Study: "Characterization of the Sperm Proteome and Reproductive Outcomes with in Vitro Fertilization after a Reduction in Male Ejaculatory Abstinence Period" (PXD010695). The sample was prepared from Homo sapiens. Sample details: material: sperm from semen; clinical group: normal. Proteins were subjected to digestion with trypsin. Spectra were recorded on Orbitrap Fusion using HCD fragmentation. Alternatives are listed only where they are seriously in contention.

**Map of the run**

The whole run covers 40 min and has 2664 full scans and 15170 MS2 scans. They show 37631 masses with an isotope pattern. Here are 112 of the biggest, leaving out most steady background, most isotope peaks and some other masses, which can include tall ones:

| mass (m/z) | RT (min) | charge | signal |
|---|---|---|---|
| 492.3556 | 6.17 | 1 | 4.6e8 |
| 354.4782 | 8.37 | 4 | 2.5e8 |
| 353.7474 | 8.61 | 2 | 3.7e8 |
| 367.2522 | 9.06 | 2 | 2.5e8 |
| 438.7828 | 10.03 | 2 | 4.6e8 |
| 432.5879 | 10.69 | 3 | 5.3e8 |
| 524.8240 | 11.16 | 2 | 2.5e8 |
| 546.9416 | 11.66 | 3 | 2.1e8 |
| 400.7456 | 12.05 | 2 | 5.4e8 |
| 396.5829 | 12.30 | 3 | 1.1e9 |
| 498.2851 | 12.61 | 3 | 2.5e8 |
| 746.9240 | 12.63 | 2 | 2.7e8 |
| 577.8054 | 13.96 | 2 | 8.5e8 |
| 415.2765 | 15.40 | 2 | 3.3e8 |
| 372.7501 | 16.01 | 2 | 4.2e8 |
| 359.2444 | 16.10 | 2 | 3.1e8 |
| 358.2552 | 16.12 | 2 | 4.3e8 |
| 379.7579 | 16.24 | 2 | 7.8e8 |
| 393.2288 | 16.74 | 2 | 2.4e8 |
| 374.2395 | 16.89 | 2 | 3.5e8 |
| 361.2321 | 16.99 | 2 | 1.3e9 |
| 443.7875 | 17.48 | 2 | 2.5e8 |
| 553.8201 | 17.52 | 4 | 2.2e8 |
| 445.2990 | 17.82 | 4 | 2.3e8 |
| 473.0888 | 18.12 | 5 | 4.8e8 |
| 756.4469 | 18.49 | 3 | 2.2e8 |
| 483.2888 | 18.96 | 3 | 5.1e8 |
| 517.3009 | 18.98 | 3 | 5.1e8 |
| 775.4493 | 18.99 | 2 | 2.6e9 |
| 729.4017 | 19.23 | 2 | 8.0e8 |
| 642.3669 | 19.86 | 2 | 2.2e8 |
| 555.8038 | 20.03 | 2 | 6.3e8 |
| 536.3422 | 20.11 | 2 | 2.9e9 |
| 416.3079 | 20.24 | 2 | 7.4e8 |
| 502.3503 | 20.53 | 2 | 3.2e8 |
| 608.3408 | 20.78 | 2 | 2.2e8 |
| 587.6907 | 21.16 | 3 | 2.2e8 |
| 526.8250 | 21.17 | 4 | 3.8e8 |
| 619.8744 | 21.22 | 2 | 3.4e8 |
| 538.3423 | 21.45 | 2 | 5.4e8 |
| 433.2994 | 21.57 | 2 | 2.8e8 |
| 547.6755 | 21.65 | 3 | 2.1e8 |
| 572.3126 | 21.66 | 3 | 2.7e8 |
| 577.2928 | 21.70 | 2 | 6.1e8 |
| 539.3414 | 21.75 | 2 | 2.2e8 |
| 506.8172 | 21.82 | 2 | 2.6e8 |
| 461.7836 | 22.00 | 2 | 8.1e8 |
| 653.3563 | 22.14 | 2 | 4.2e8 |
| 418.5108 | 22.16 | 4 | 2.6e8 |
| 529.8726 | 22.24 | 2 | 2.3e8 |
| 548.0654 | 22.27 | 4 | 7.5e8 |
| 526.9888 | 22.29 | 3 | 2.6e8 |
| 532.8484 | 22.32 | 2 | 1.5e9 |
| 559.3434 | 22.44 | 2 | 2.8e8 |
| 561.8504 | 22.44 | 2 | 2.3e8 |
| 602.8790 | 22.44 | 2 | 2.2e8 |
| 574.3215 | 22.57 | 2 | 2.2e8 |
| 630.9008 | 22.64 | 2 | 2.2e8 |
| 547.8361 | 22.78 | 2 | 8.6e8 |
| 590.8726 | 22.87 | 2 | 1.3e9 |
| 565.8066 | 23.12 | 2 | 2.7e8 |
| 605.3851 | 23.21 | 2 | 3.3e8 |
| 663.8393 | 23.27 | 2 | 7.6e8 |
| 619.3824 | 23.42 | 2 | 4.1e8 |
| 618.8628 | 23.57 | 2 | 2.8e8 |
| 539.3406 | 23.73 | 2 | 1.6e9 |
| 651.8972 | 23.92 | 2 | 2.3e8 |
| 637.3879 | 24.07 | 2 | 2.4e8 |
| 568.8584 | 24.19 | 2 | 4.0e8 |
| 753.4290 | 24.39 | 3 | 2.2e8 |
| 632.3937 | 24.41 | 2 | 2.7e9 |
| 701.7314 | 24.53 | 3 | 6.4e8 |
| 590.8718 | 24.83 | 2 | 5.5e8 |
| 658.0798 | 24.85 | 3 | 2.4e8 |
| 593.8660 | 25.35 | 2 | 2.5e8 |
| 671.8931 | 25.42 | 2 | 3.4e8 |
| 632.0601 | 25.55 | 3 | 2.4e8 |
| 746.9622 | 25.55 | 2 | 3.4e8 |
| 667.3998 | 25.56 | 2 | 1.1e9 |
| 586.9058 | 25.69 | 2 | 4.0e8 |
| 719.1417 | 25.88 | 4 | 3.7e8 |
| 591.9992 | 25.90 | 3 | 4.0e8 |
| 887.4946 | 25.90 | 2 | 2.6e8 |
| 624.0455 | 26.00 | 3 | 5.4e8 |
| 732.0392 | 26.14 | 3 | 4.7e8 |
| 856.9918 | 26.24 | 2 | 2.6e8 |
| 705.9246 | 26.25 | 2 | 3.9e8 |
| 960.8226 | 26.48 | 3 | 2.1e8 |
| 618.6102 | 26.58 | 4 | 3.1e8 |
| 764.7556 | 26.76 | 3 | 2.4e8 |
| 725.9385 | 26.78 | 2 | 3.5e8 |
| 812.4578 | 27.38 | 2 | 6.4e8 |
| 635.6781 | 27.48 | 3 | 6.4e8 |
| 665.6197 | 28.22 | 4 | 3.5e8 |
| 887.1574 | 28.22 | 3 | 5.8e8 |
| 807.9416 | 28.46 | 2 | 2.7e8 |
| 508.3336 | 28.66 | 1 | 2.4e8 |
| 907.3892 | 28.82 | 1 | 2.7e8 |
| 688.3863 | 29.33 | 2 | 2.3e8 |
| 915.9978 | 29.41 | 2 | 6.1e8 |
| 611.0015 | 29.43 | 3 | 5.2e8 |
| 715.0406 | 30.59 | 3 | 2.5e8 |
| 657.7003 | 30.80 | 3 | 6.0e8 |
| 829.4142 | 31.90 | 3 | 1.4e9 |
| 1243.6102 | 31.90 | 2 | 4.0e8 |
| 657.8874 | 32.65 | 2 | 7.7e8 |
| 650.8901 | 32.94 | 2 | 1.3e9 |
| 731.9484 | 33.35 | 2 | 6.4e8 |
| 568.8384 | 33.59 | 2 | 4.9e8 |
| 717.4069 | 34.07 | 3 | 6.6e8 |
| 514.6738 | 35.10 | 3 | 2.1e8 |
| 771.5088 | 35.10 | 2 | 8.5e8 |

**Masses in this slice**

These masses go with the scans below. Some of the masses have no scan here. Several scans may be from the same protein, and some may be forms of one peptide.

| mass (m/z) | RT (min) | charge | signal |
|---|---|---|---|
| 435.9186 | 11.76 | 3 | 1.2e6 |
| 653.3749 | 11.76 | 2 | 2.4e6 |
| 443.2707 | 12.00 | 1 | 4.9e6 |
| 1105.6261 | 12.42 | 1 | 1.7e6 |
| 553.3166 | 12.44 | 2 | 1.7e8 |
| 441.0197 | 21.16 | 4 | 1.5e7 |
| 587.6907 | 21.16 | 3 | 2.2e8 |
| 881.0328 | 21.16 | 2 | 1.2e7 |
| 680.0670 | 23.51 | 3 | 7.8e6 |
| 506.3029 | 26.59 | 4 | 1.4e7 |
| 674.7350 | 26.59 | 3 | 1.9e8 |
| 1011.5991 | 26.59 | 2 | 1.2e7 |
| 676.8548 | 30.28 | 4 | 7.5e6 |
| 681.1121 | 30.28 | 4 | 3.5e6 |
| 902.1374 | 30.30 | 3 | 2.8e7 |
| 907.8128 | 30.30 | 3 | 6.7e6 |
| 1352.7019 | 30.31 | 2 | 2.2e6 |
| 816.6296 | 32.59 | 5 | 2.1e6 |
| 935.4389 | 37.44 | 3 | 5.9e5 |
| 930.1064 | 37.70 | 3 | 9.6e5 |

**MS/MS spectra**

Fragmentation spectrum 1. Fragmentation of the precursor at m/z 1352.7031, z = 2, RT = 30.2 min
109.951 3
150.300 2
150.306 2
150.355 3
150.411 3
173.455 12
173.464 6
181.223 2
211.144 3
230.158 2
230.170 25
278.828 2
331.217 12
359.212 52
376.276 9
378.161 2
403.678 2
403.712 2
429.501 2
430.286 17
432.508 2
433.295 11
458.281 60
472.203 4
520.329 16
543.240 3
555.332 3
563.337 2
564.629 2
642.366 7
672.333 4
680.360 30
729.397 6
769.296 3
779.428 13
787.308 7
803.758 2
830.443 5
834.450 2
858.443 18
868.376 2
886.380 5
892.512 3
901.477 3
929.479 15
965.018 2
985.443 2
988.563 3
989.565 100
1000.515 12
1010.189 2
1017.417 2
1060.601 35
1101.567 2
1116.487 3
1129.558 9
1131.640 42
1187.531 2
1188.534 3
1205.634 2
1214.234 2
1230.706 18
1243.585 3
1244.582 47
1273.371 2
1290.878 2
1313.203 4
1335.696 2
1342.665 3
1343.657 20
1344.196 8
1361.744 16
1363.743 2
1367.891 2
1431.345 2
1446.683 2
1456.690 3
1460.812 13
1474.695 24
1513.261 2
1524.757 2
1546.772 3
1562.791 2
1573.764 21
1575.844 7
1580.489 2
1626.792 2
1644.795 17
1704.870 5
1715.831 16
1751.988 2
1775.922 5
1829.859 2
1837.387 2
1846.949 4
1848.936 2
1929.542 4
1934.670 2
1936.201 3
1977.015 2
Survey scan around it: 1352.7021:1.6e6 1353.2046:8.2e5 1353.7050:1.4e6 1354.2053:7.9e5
Fragment annotation: 376.276: y1; 433.295: y2; 520.329: y3; 680.360: y4; 779.428: y5; 892.512: y6; 989.565: y7; 1060.601: y8; 1131.640: y9; 1230.706: y10; 1361.744: y11; 1460.812: y12; 1575.844: y13; 1775.922: y15; 1846.949: y16; 359.212: b1; 458.281: b2; 555.332: b3; 642.366: b4; 729.397: b5; 858.443: b6; 929.479: b7; 1000.515: b8; 1129.558: b9; 1244.582: b10; 1343.657: b11; 1474.695: b12; 1573.764: b13; 1644.795: b14; 1715.831: b15; 1456.690: b12-H2O; 1626.792: b14-H2O; 331.217: a1; 430.286: a2; 830.443: a6; 901.477: a7; 1101.567: a9; 1344.196: precursor-NH3++; 211.144: PL internal; 472.203: PSSEA internal; 543.240: PSSEAA internal; 230.170: tag ion
Rank 1: (+229.16)-EVPSSEAAEDVMVAAPLVC(+57.02)SGK(+229.16)
Confidence: 0.99
Competing matches: none in contention
Source protein: Calcium-binding tyrosine phosphorylation-regulated protein (CABYR, O75952)

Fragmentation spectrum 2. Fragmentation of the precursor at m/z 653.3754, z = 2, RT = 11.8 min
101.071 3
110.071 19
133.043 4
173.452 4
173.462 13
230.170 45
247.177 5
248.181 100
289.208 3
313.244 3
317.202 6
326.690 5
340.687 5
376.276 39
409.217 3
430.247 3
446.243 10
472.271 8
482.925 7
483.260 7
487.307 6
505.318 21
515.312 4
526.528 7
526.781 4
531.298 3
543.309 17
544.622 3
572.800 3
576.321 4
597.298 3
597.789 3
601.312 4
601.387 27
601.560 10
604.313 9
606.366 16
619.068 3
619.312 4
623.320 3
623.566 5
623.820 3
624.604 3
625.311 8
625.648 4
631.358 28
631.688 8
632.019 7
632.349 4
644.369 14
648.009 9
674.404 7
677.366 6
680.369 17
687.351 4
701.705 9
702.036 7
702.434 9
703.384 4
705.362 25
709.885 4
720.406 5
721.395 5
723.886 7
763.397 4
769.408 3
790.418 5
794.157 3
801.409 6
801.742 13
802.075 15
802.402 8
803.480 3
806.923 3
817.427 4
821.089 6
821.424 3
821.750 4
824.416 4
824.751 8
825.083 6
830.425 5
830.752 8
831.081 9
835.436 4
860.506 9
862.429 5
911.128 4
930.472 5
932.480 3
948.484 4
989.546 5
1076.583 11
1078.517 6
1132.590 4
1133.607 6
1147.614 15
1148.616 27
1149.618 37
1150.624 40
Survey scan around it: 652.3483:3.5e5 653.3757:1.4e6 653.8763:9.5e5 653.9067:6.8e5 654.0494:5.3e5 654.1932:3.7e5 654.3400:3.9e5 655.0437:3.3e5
Fragment annotation: 376.276: y1; 601.387: y3; 702.434: y4; 803.480: y5; 860.506: y6; 989.546: y7; 317.202: b1; 446.243: b2; 604.313: b4; 705.362: b5; 930.472: b7; 487.307: y2-NH3; 687.351: b5-H2O; 289.208: a1; 576.321: a4; 677.366: a5; 644.369: precursor-H2O++; 101.071: Imm-Q; 230.170: tag ion
Rank 1: (+229.16)-SEGTTPQK(+229.16)
Confidence: 0.99
Competing matches: none in contention
Source protein: Calcium-binding tyrosine phosphorylation-regulated protein (CABYR, O75952)

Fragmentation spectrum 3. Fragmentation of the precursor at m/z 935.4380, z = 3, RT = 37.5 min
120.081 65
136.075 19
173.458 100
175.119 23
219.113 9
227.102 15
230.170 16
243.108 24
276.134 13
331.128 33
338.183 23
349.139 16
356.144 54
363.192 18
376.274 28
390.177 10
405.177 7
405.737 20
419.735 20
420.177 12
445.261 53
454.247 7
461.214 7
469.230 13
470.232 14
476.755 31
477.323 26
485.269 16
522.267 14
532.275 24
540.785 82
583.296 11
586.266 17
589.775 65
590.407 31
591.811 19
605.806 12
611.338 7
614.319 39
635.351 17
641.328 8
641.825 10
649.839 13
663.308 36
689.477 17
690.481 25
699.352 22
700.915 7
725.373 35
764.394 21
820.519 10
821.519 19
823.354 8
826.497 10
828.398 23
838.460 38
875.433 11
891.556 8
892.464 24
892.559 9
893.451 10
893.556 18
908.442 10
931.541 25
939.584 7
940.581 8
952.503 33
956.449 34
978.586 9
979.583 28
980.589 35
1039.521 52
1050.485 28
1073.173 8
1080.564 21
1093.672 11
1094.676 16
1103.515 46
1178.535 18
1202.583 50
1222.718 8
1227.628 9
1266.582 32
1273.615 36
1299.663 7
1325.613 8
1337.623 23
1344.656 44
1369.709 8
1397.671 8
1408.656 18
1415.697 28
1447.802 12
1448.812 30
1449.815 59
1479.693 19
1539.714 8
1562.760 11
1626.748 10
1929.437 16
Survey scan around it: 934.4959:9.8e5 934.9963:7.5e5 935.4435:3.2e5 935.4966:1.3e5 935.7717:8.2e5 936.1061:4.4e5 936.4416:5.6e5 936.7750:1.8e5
Fragment annotation: 175.119: y1; 338.183: y2; 243.108: y3++; 586.266: y4; 699.352: y5; 828.398: y6; 956.449: y7; 1103.515: y8; 1266.582: y9; 1337.623: y10; 1408.656: y11; 1479.693: y12; 1626.748: y13; 445.261: b2; 823.354: b5; 1050.485: b7; 1178.535: b8; 1325.613: b9; 522.267: y4-CH4SO; 635.351: y5-CH4SO; 764.394: y6-CH4SO; 1039.521: y8-CH4SO; 1202.583: y9-CH4SO; 1273.615: y10-CH4SO; 1344.656: y11-CH4SO; 1415.697: y12-CH4SO; 1562.760: y13-CH4SO; 611.338: b4-H3PO4; 725.373: b5-H3PO4; 838.460: b6-H3PO4; 952.503: b7-H3PO4; 1080.564: b8-H3PO4; 1227.628: b9-H3PO4; 1369.709: b11-H3PO4; 390.177: NQF internal; 405.177: FQE internal; 461.214: NQFA internal; 120.081: Imm-F; 136.075: Imm-Y; 230.170: tag ion
Rank 1: (+229.16)-TNPS(+79.97)NINQFAAAYFQELTM(+15.99)YR
Confidence: 0.95
Competing matches: none in contention
Source protein: Calcium-binding tyrosine phosphorylation-regulated protein (CABYR, O75952)

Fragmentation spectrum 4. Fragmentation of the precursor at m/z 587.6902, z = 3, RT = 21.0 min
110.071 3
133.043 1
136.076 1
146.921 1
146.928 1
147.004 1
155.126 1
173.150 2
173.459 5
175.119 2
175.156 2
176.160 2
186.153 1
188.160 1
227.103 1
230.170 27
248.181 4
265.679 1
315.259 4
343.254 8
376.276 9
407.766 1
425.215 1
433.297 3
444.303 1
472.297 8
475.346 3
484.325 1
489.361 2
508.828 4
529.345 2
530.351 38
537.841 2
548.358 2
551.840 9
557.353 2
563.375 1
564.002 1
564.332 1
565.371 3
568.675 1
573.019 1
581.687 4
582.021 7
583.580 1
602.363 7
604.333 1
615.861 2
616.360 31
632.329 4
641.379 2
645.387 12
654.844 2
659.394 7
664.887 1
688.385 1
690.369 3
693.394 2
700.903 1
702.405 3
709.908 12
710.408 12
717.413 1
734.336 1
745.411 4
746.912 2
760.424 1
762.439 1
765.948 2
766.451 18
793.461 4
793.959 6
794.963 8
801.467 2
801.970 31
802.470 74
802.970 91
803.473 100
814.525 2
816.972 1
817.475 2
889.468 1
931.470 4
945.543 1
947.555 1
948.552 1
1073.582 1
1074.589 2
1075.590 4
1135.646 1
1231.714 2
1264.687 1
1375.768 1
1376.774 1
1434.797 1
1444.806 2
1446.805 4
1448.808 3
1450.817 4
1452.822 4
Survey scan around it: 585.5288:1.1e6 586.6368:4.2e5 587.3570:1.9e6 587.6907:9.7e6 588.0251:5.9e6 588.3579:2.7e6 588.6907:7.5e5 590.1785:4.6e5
Fragment annotation: 376.276: y1; 433.297: y2; 530.351: y3; 265.679: y3++; 659.394: y4; 508.828: y5++; 565.371: y6++; 645.387: y7++; 709.908: y8++; 343.254: b1; 472.297: b2; 632.329: b3; 745.411: b4; 551.840: b5++; 1231.714: b6; 616.360: b6++; 664.887: b7++; 693.394: b8++; 641.379: y4-H2O; 700.903: y8-H2O++; 315.259: a1; 444.303: a2; 604.333: a3; 717.413: a4; 581.687: precursor-H2O+++; 760.424: EC(+57.02)LK(+229.16) internal; 133.043: Imm-C(cam); 230.170: tag ion; 582.021: precursor-H2O+++ M+1; 710.408: y8++ M+1
Rank 1: (+229.16)-LEC(+57.02)LK(+229.16)EPGK(+229.16)
Confidence: 0.99
Competing matches: none in contention
Source protein: Calcium-binding tyrosine phosphorylation-regulated protein (CABYR, O75952)

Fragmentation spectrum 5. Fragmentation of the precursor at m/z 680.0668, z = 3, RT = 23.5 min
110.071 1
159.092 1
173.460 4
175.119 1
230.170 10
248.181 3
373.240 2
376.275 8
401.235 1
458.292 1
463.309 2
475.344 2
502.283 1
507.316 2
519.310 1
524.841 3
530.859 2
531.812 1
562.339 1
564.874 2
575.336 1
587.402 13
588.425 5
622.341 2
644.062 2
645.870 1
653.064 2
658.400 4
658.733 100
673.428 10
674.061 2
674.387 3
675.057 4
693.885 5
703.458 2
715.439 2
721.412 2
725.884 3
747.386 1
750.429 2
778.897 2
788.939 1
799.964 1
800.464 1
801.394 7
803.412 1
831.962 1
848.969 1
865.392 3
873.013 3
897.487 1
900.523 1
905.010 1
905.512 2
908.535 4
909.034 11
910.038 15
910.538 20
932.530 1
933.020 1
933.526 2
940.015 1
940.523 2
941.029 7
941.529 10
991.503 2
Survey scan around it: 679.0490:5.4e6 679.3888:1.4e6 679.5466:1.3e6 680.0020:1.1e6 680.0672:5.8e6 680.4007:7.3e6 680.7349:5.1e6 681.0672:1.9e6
Fragment annotation: 376.275: y1; 475.344: y2; 588.425: y3; 703.458: y4; 530.859: y5++; 587.402: y6++; 401.235: b2; 502.283: b3; 865.392: b6; 725.884: b9++; 831.962: b11++; 801.394: b6-CH4SO; 373.240: a2; 658.733: precursor-CH4SO+++; 674.061: precursor-H2O+++; 674.387: precursor-NH3+++; 230.170: tag ion
Rank 1: (+229.16)-GNTTM(+15.99)DIK(+229.16)DLVK(+229.16)
Confidence: 0.99
Competing matches: none in contention
Source protein: Calcium-binding tyrosine phosphorylation-regulated protein (CABYR, O75952)

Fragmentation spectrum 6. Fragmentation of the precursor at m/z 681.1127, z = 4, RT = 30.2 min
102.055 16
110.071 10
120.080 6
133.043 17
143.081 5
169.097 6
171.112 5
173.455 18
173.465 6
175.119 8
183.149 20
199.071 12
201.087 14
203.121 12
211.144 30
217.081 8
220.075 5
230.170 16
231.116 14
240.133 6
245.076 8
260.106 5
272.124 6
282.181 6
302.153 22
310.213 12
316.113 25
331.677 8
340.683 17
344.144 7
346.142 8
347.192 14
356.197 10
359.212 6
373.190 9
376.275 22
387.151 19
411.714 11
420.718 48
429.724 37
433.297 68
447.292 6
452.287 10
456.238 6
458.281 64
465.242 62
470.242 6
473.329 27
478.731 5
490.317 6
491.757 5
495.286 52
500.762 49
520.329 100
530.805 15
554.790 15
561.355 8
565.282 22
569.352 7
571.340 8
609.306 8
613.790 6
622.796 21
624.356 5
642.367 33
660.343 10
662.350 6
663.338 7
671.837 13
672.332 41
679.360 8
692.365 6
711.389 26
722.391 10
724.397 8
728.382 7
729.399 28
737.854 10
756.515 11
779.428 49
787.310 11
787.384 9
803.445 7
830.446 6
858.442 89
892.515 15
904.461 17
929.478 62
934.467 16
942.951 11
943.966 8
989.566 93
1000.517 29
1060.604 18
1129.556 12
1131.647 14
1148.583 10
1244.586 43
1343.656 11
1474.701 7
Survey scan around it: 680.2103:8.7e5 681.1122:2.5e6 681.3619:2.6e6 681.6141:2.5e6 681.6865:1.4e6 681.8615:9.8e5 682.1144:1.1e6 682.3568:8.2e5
Fragment annotation: 376.275: y1; 433.297: y2; 520.329: y3; 340.683: y4++; 779.428: y5; 892.515: y6; 989.566: y7; 495.286: y7++; 1060.604: y8; 530.805: y8++; 1131.647: y9; 359.212: b1; 458.281: b2; 642.367: b4; 729.399: b5; 858.442: b6; 929.478: b7; 1000.517: b8; 1129.556: b9; 1244.586: b10; 1343.656: b11; 662.350: y4-H2O; 663.338: y4-NH3; 331.677: y4-H2O++; 624.356: b4-H2O; 711.389: b5-H2O; 830.446: a6; 143.081: AA internal; 169.097: AP internal; 171.112: VA internal; 183.149: PL-CO internal; 199.071: SE-H2O internal; 201.087: EA internal; 211.144: PL internal; 217.081: SE internal; 240.133: AAP internal; 245.076: ED internal; 260.106: VC(+57.02) internal; 272.124: PSS internal; 282.181: APL internal; 310.213: PLV internal; 316.113: AED internal; 344.144: EDV internal; 373.190: LVC(+57.02) internal; 387.151: AAED internal; 470.242: PLVC(+57.02) internal; 102.055: Imm-E; 133.043: Imm-C(cam); 230.170: tag ion
Rank 1: (+229.16)-EVPSSEAAEDVM(+15.99)VAAPLVC(+57.02)SGK(+229.16) picked at isotope +1
Confidence: 0.90
Competing matches: none in contention
Source protein: Calcium-binding tyrosine phosphorylation-regulated protein (CABYR, O75952)

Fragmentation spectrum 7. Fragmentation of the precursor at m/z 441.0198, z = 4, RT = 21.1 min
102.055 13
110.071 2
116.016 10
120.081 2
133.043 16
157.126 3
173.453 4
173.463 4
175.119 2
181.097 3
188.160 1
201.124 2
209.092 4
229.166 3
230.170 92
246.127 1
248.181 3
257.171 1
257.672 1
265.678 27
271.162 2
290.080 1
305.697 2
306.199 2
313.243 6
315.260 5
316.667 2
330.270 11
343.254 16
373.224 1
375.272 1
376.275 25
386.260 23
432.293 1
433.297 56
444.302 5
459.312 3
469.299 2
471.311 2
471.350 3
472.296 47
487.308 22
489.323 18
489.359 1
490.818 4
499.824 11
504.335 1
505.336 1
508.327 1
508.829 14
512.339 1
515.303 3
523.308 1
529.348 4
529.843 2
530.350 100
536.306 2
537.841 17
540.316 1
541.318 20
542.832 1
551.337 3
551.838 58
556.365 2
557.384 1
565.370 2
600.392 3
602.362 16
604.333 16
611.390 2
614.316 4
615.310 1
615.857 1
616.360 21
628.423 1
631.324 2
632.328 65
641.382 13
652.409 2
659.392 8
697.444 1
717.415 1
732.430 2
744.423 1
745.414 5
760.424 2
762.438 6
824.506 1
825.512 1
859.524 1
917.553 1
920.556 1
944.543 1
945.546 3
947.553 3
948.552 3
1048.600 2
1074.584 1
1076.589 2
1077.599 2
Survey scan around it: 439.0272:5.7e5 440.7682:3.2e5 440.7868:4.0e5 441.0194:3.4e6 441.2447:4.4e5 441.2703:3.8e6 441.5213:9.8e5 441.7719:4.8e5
Same neutral mass as scan 4, in a different charge state and at about the same time. Shared peaks include that scan's b6++, y1, y2, y3, y3++, y4, y5++ and y6++.
Fragment annotation: 376.275: y1; 433.297: y2; 530.350: y3; 265.678: y3++; 659.392: y4; 508.829: y5++; 565.370: y6++; 343.254: b1; 472.296: b2; 632.328: b3; 745.414: b4; 551.838: b5++; 616.360: b6++; 512.339: y3-H2O; 641.382: y4-H2O; 499.824: y5-H2O++; 556.365: y6-H2O++; 614.316: b3-H2O; 542.832: b5-H2O++; 315.260: a1; 444.302: a2; 604.333: a3; 717.415: a4; 290.080: EC(+57.02) internal; 459.312: K(+229.16)E-CO internal; 469.299: K(+229.16)E-H2O internal; 471.350: LK(+229.16) internal; 487.308: K(+229.16)E internal; 600.392: LK(+229.16)E internal; 697.444: LK(+229.16)EP internal; 760.424: EC(+57.02)LK(+229.16) internal; 102.055: Imm-E; 133.043: Imm-C(cam); 230.170: tag ion
Rank 1: (+229.16)-LEC(+57.02)LK(+229.16)EPGK(+229.16)
Confidence: 0.99
Competing matches: none in contention
Source protein: Calcium-binding tyrosine phosphorylation-regulated protein (CABYR, O75952)

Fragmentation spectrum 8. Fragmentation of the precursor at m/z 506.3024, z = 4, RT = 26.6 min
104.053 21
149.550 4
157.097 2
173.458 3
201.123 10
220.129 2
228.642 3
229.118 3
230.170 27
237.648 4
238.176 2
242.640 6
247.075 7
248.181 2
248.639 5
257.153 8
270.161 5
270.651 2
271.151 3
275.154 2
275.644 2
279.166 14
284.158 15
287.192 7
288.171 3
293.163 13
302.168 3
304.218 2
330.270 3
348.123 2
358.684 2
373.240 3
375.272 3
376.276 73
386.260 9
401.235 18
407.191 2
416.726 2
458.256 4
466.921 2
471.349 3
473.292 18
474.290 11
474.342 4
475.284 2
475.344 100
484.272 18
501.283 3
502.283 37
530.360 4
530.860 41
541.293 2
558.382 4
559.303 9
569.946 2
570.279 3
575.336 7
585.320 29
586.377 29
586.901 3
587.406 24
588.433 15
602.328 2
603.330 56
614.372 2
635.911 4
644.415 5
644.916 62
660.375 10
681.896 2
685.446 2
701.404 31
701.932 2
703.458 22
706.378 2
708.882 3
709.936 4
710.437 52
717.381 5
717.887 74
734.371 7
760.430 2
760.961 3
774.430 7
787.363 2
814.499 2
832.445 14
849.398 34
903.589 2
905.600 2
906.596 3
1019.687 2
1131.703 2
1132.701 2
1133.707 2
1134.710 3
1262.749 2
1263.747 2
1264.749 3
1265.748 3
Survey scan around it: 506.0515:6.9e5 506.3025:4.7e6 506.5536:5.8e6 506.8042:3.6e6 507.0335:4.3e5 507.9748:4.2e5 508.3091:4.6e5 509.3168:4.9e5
Against scan 5, this peptide measures about 16.00 Da lighter. Shared peaks include scan 5's b2, b3, y1, y2, y3, y4, y5++ and y6++. Moved by the same mass, divided by the ion's charge: that scan's b6 to 849.398, b9++ to 717.887.
Fragment annotation: 376.276: y1; 475.344: y2; 238.176: y2++; 588.433: y3; 703.458: y4; 530.860: y5++; 587.406: y6++; 644.916: y7++; 710.437: y8++; 760.961: y9++; 287.192: b1; 401.235: b2; 502.283: b3; 603.330: b4; 734.371: b5; 849.398: b6; 660.375: b8++; 717.887: b9++; 774.430: b10++; 685.446: y4-H2O; 635.911: y7-H2O++; 484.272: b3-H2O; 585.320: b4-H2O; 708.882: b9-H2O++; 373.240: a2; 474.290: a3; 575.336: a4; 706.378: a5; 201.123: DI-CO internal; 229.118: DI internal; 247.075: MD internal; 348.123: TMD internal; 471.349: IK(+229.16) internal; 473.292: K(+229.16)D internal; 586.377: DIK(+229.16) internal; 701.404: DIK(+229.16)D internal; 104.053: Imm-M; 230.170: tag ion
Rank 1: (+229.16)-GNTTMDIK(+229.16)DLVK(+229.16)
Confidence: 0.99
Competing matches: none in contention
Source protein: Calcium-binding tyrosine phosphorylation-regulated protein (CABYR, O75952)

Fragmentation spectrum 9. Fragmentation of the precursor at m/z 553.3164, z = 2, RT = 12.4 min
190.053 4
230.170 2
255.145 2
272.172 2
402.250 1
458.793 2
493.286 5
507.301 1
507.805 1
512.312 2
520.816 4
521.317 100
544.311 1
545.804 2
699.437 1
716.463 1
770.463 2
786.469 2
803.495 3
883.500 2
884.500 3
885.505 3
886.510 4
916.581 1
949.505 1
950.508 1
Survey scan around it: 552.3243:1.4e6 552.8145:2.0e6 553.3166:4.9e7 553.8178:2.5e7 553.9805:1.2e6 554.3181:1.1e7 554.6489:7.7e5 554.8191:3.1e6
Fragment annotation: 272.172: y2; 716.463: y4; 803.495: y5; 402.250: y5++; 916.581: y6; 458.793: y6++; 190.053: b1; 255.145: y2-NH3; 699.437: y4-NH3; 786.469: y5-NH3; 770.463: b5-CH4SO; 521.317: precursor-CH4SO++; 544.311: precursor-H2O++; 230.170: tag ion
Rank 1: (+42.01)-M(+15.99)ISSK(+229.16)PR
Confidence: 0.90
Competing matches: none in contention
Source protein: Calcium-binding tyrosine phosphorylation-regulated protein (CABYR, O75952)

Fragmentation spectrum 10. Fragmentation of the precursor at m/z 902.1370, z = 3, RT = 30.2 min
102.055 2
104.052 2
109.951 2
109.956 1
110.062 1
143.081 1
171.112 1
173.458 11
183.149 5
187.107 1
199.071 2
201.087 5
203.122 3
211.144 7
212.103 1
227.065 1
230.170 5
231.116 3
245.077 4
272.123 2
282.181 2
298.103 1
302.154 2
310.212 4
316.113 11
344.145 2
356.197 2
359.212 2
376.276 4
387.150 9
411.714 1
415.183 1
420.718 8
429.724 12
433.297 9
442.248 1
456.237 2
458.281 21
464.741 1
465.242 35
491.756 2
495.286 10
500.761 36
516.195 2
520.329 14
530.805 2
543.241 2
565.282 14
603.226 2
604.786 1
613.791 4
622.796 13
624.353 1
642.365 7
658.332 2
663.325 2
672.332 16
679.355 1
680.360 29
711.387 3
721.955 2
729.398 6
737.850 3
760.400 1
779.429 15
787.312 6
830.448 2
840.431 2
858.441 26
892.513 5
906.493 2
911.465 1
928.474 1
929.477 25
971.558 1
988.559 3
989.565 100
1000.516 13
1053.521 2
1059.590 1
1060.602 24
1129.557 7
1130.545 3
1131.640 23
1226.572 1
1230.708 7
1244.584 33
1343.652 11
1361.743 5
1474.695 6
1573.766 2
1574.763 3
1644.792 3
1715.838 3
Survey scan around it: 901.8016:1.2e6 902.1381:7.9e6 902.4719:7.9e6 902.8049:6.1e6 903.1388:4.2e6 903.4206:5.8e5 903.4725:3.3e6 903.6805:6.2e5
The same neutral mass as scan 1, in a different charge state and at about the same time. Recurring here: scan 1's y4, y5, y6, y7, y8, y9, y10 and y11.
Fragment annotation: 376.276: y1; 433.297: y2; 520.329: y3; 680.360: y4; 779.429: y5; 892.513: y6; 989.565: y7; 495.286: y7++; 1060.602: y8; 530.805: y8++; 1131.640: y9; 1230.708: y10; 1361.743: y11; 359.212: b1; 458.281: b2; 642.365: b4; 729.398: b5; 858.441: b6; 929.477: b7; 1000.516: b8; 1129.557: b9; 1244.584: b10; 1343.652: b11; 1474.695: b12; 1573.766: b13; 1644.792: b14; 1715.838: b15; 971.558: y7-H2O; 624.353: b4-H2O; 711.387: b5-H2O; 840.431: b6-H2O; 911.465: b7-H2O; 1226.572: b10-H2O; 830.448: a6; 143.081: AA internal; 171.112: VA internal; 183.149: PL-CO internal; 201.087: EA internal; 203.122: VM-CO internal; 211.144: PL internal; 227.065: ED-H2O internal; 231.116: VM internal; 245.077: ED internal; 272.123: PSS internal; 282.181: APL internal; 298.103: AED-H2O internal; 302.154: MVA internal; 310.212: PLV internal; 316.113: AED internal; 344.145: EDV internal; 387.150: AAED internal; 415.183: AEDV internal; 543.241: PSSEAA internal; 102.055: Imm-E; 104.052: Imm-M; 230.170: tag ion; 1574.763: b13 M+1
Rank 1: (+229.16)-EVPSSEAAEDVMVAAPLVC(+57.02)SGK(+229.16)
Confidence: 0.99
Competing matches: none in contention
Source protein: Calcium-binding tyrosine phosphorylation-regulated protein (CABYR, O75952)

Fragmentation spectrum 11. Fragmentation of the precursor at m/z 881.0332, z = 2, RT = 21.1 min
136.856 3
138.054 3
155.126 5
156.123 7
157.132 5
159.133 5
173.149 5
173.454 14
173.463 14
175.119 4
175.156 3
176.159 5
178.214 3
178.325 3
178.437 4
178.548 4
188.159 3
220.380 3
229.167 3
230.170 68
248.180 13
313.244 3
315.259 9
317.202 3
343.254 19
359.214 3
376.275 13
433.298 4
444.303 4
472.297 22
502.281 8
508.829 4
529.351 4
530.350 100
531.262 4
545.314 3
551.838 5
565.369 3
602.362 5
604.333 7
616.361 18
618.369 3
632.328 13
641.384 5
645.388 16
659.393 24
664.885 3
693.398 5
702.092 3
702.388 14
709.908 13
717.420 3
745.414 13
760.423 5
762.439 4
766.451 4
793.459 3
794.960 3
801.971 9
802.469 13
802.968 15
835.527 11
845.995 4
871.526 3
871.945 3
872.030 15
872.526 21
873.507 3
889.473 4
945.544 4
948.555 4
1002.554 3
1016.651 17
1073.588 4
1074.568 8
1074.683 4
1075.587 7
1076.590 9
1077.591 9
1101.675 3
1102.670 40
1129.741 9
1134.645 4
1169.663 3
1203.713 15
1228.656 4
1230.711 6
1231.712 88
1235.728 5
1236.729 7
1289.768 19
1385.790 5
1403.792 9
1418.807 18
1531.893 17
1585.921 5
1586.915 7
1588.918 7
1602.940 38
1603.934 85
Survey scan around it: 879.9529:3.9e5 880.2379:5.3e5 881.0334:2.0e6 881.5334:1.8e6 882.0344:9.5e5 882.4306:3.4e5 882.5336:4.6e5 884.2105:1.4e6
The same neutral mass as scan 7, in a different charge state and at about the same time. Shared peaks include that scan's b5++, b6++, y1, y2, y3, y4, y5++ and y6++.
Fragment annotation: 376.275: y1; 433.298: y2; 530.350: y3; 659.393: y4; 1016.651: y5; 508.829: y5++; 1129.741: y6; 565.369: y6++; 1289.768: y7; 645.388: y7++; 1418.807: y8; 709.908: y8++; 343.254: b1; 472.297: b2; 632.328: b3; 745.414: b4; 1102.670: b5; 551.838: b5++; 1231.712: b6; 616.361: b6++; 664.885: b7++; 1385.790: b8; 693.398: b8++; 641.384: y4-H2O; 315.259: a1; 444.303: a2; 604.333: a3; 717.420: a4; 1203.713: a6; 872.030: precursor-H2O++; 872.526: precursor-NH3++; 760.423: EC(+57.02)LK(+229.16) internal; 230.170: tag ion
Rank 1: (+229.16)-LEC(+57.02)LK(+229.16)EPGK(+229.16)
Confidence: 0.99
Competing matches: none in contention
Source protein: Calcium-binding tyrosine phosphorylation-regulated protein (CABYR, O75952)

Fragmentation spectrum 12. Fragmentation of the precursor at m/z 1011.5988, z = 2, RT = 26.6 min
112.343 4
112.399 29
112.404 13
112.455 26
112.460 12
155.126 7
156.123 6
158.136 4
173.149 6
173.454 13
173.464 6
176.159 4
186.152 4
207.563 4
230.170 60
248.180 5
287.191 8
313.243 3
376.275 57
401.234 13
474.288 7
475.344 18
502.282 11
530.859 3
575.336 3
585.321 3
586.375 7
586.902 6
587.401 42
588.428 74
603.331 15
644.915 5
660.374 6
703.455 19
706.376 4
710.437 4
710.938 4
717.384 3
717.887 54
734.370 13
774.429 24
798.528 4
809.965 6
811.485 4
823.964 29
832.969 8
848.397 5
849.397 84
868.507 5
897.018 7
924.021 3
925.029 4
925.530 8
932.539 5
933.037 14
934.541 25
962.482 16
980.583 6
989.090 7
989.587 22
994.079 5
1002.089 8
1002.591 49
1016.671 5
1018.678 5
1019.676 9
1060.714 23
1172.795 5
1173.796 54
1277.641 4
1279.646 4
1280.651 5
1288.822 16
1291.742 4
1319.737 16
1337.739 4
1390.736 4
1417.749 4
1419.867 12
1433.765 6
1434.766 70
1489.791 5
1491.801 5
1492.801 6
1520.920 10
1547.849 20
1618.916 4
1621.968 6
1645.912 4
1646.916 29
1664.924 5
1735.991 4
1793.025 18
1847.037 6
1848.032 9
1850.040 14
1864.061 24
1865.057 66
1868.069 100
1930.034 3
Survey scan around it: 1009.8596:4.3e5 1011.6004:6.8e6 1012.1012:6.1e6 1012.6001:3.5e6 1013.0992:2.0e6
Same neutral mass as scan 8, at another charge and at about the same time. The peaks in common include that scan's b10++, y1, y2, y3, y4, y6++, y7++ and y8++.
Fragment annotation: 376.275: y1; 475.344: y2; 588.428: y3; 703.455: y4; 1060.714: y5; 1173.796: y6; 587.401: y6++; 1288.822: y7; 644.915: y7++; 1419.867: y8; 710.437: y8++; 1520.920: y9; 1621.968: y10; 811.485: y10++; 1735.991: y11; 868.507: y11++; 287.191: b1; 401.234: b2; 502.282: b3; 603.331: b4; 734.370: b5; 849.397: b6; 962.482: b7; 1319.737: b8; 660.374: b8++; 1434.766: b9; 717.887: b9++; 1547.849: b10; 774.429: b10++; 1646.916: b11; 823.964: b11++; 585.321: b4-H2O; 1417.749: b9-NH3; 474.288: a3; 575.336: a4; 706.376: a5; 1291.742: a8; 1618.916: a11; 1002.591: precursor-H2O++; 586.375: DIK(+229.16) internal; 230.170: tag ion; 710.938: y8++ M+1
Rank 1: (+229.16)-GNTTMDIK(+229.16)DLVK(+229.16)
Confidence: 0.99
Competing matches: none in contention
Source protein: Calcium-binding tyrosine phosphorylation-regulated protein (CABYR, O75952)

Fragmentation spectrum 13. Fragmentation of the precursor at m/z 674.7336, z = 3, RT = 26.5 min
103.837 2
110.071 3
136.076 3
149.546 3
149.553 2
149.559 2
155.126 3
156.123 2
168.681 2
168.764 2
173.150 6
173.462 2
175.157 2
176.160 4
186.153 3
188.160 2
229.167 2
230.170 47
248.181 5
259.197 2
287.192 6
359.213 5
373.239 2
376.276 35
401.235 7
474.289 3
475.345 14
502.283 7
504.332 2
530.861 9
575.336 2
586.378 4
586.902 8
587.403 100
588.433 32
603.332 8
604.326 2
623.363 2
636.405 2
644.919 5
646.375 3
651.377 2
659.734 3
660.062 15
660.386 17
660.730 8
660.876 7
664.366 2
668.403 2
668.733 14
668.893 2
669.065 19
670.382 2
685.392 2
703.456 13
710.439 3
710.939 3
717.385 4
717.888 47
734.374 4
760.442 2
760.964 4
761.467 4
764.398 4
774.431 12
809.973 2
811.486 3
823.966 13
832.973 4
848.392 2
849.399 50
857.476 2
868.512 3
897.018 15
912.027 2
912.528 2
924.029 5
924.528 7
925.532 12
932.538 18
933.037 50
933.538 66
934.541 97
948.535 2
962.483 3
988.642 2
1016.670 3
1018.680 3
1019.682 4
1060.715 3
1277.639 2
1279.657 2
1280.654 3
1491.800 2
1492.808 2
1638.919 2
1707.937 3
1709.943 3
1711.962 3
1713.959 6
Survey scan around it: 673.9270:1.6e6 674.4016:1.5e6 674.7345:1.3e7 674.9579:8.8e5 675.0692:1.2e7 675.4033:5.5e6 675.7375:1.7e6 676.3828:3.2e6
The same neutral mass as scan 8, in a different charge state and at about the same time. The peaks in common include scan 8's y2, y3, y4, y5++, y6++, y7++, y8++ and y9++.
Fragment annotation: 376.276: y1; 475.345: y2; 588.433: y3; 703.456: y4; 1060.715: y5; 530.861: y5++; 587.403: y6++; 644.919: y7++; 710.439: y8++; 760.964: y9++; 811.486: y10++; 868.512: y11++; 287.192: b1; 401.235: b2; 502.283: b3; 603.332: b4; 734.374: b5; 849.399: b6; 962.483: b7; 717.888: b9++; 774.431: b10++; 823.966: b11++; 636.405: y7-NH3++; 259.197: a1; 373.239: a2; 474.289: a3; 575.336: a4; 668.733: precursor-H2O+++; 669.065: precursor-NH3+++; 586.378: DIK(+229.16) internal; 230.170: tag ion; 710.939: y8++ M+1; 761.467: y9++ M+1
Rank 1: (+229.16)-GNTTMDIK(+229.16)DLVK(+229.16)
Confidence: 0.99
Competing matches: none in contention
Source protein: Calcium-binding tyrosine phosphorylation-regulated protein (CABYR, O75952)

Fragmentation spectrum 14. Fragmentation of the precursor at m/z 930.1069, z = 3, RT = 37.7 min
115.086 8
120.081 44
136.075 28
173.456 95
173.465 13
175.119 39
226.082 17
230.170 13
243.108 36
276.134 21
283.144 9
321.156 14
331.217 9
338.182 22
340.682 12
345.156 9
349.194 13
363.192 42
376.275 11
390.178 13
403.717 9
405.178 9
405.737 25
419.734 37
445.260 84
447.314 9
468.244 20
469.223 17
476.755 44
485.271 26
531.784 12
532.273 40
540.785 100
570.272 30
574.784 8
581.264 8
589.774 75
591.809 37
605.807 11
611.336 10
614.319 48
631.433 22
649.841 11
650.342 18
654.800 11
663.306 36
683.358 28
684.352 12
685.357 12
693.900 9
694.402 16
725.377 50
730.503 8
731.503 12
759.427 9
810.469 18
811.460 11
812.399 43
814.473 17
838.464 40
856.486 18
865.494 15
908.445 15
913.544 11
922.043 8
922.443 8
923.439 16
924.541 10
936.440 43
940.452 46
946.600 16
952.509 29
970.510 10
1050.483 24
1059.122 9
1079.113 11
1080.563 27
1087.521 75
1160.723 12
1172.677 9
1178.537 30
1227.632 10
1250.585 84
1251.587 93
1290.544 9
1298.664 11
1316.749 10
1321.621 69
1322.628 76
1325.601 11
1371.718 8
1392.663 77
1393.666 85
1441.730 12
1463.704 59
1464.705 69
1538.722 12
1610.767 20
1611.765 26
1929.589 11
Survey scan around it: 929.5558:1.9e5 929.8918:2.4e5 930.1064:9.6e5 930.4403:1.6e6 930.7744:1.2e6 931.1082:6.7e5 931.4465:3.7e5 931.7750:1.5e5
Relative to scan 3, this peptide measures about 15.99 Da lighter. Recurring here: scan 3's b2, b7, b8, b9, y1 and y2. Moved by the same mass: that scan's y4 to 570.272, y5 to 683.358, y6 to 812.399, y7 to 940.452, y8 to 1087.521.
Fragment annotation: 175.119: y1; 338.182: y2; 469.223: y3; 570.272: y4; 683.358: y5; 812.399: y6; 940.452: y7; 1087.521: y8; 1250.585: y9; 1321.621: y10; 1392.663: y11; 1463.704: y12; 1610.767: y13; 331.217: b1; 445.260: b2; 936.440: b6; 1050.483: b7; 1178.537: b8; 1325.601: b9; 1538.722: b12; 321.156: y2-NH3; 922.443: y7-H2O; 923.439: y7-NH3; 611.336: b4-H3PO4; 725.377: b5-H3PO4; 838.464: b6-H3PO4; 952.509: b7-H3PO4; 1080.563: b8-H3PO4; 1227.632: b9-H3PO4; 1298.664: b10-H3PO4; 908.445: a6; 243.108: NQ internal; 276.134: QF internal; 390.178: NQF internal; 405.178: FQE internal; 120.081: Imm-F; 136.075: Imm-Y; 230.170: tag ion; 1251.587: y9 M+1; 1322.628: y10 M+1; 1393.666: y11 M+1; 1464.705: y12 M+1; 1611.765: y13 M+1
Rank 1: (+229.16)-TNPS(+79.97)NINQFAAAYFQELTMYR
Confidence: 0.98
Competing matches: none in contention
Source protein: Calcium-binding tyrosine phosphorylation-regulated protein (CABYR, O75952)

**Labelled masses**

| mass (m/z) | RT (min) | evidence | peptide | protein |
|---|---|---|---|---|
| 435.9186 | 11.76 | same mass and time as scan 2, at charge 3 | (+229.16)-SEGTTPQK(+229.16) | CABYR |
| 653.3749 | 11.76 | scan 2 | (+229.16)-SEGTTPQK(+229.16) | CABYR |
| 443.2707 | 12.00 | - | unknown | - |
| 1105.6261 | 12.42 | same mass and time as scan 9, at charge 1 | (+42.01)-M(+15.99)ISSK(+229.16)PR | CABYR |
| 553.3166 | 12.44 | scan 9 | (+42.01)-M(+15.99)ISSK(+229.16)PR | CABYR |
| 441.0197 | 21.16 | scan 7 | (+229.16)-LEC(+57.02)LK(+229.16)EPGK(+229.16) | CABYR |
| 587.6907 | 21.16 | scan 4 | (+229.16)-LEC(+57.02)LK(+229.16)EPGK(+229.16) | CABYR |
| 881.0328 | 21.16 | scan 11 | (+229.16)-LEC(+57.02)LK(+229.16)EPGK(+229.16) | CABYR |
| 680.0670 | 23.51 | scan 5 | (+229.16)-GNTTM(+15.99)DIK(+229.16)DLVK(+229.16) | CABYR |
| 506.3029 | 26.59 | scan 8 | (+229.16)-GNTTMDIK(+229.16)DLVK(+229.16) | CABYR |
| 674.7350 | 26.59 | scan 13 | (+229.16)-GNTTMDIK(+229.16)DLVK(+229.16) | CABYR |
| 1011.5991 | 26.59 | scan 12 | (+229.16)-GNTTMDIK(+229.16)DLVK(+229.16) | CABYR |
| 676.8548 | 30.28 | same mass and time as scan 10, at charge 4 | (+229.16)-EVPSSEAAEDVMVAAPLVC(+57.02)SGK(+229.16) | CABYR |
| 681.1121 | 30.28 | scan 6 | (+229.16)-EVPSSEAAEDVM(+15.99)VAAPLVC(+57.02)SGK(+229.16) picked at isotope +1 | CABYR |
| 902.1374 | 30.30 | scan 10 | (+229.16)-EVPSSEAAEDVMVAAPLVC(+57.02)SGK(+229.16) | CABYR |
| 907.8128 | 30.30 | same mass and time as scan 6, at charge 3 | (+229.16)-EVPSSEAAEDVM(+15.99)VAAPLVC(+57.02)SGK(+229.16) picked at isotope +1 | CABYR |
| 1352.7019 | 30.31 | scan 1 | (+229.16)-EVPSSEAAEDVMVAAPLVC(+57.02)SGK(+229.16) | CABYR |
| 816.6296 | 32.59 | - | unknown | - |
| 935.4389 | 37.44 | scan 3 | (+229.16)-TNPS(+79.97)NINQFAAAYFQELTM(+15.99)YR | CABYR |
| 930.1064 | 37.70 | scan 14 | (+229.16)-TNPS(+79.97)NINQFAAAYFQELTMYR | CABYR |

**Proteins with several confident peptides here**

- Scans 1, 2, 3, 4, 5, 6, 7, 8, 9, 10, 11, 12, 13 and 14: 6 peptides of Calcium-binding tyrosine phosphorylation-regulated protein (CABYR, O75952). These scans cover residues 1-7, 28-60, 71-78, 80-88 and 208-229 of its 493 residues.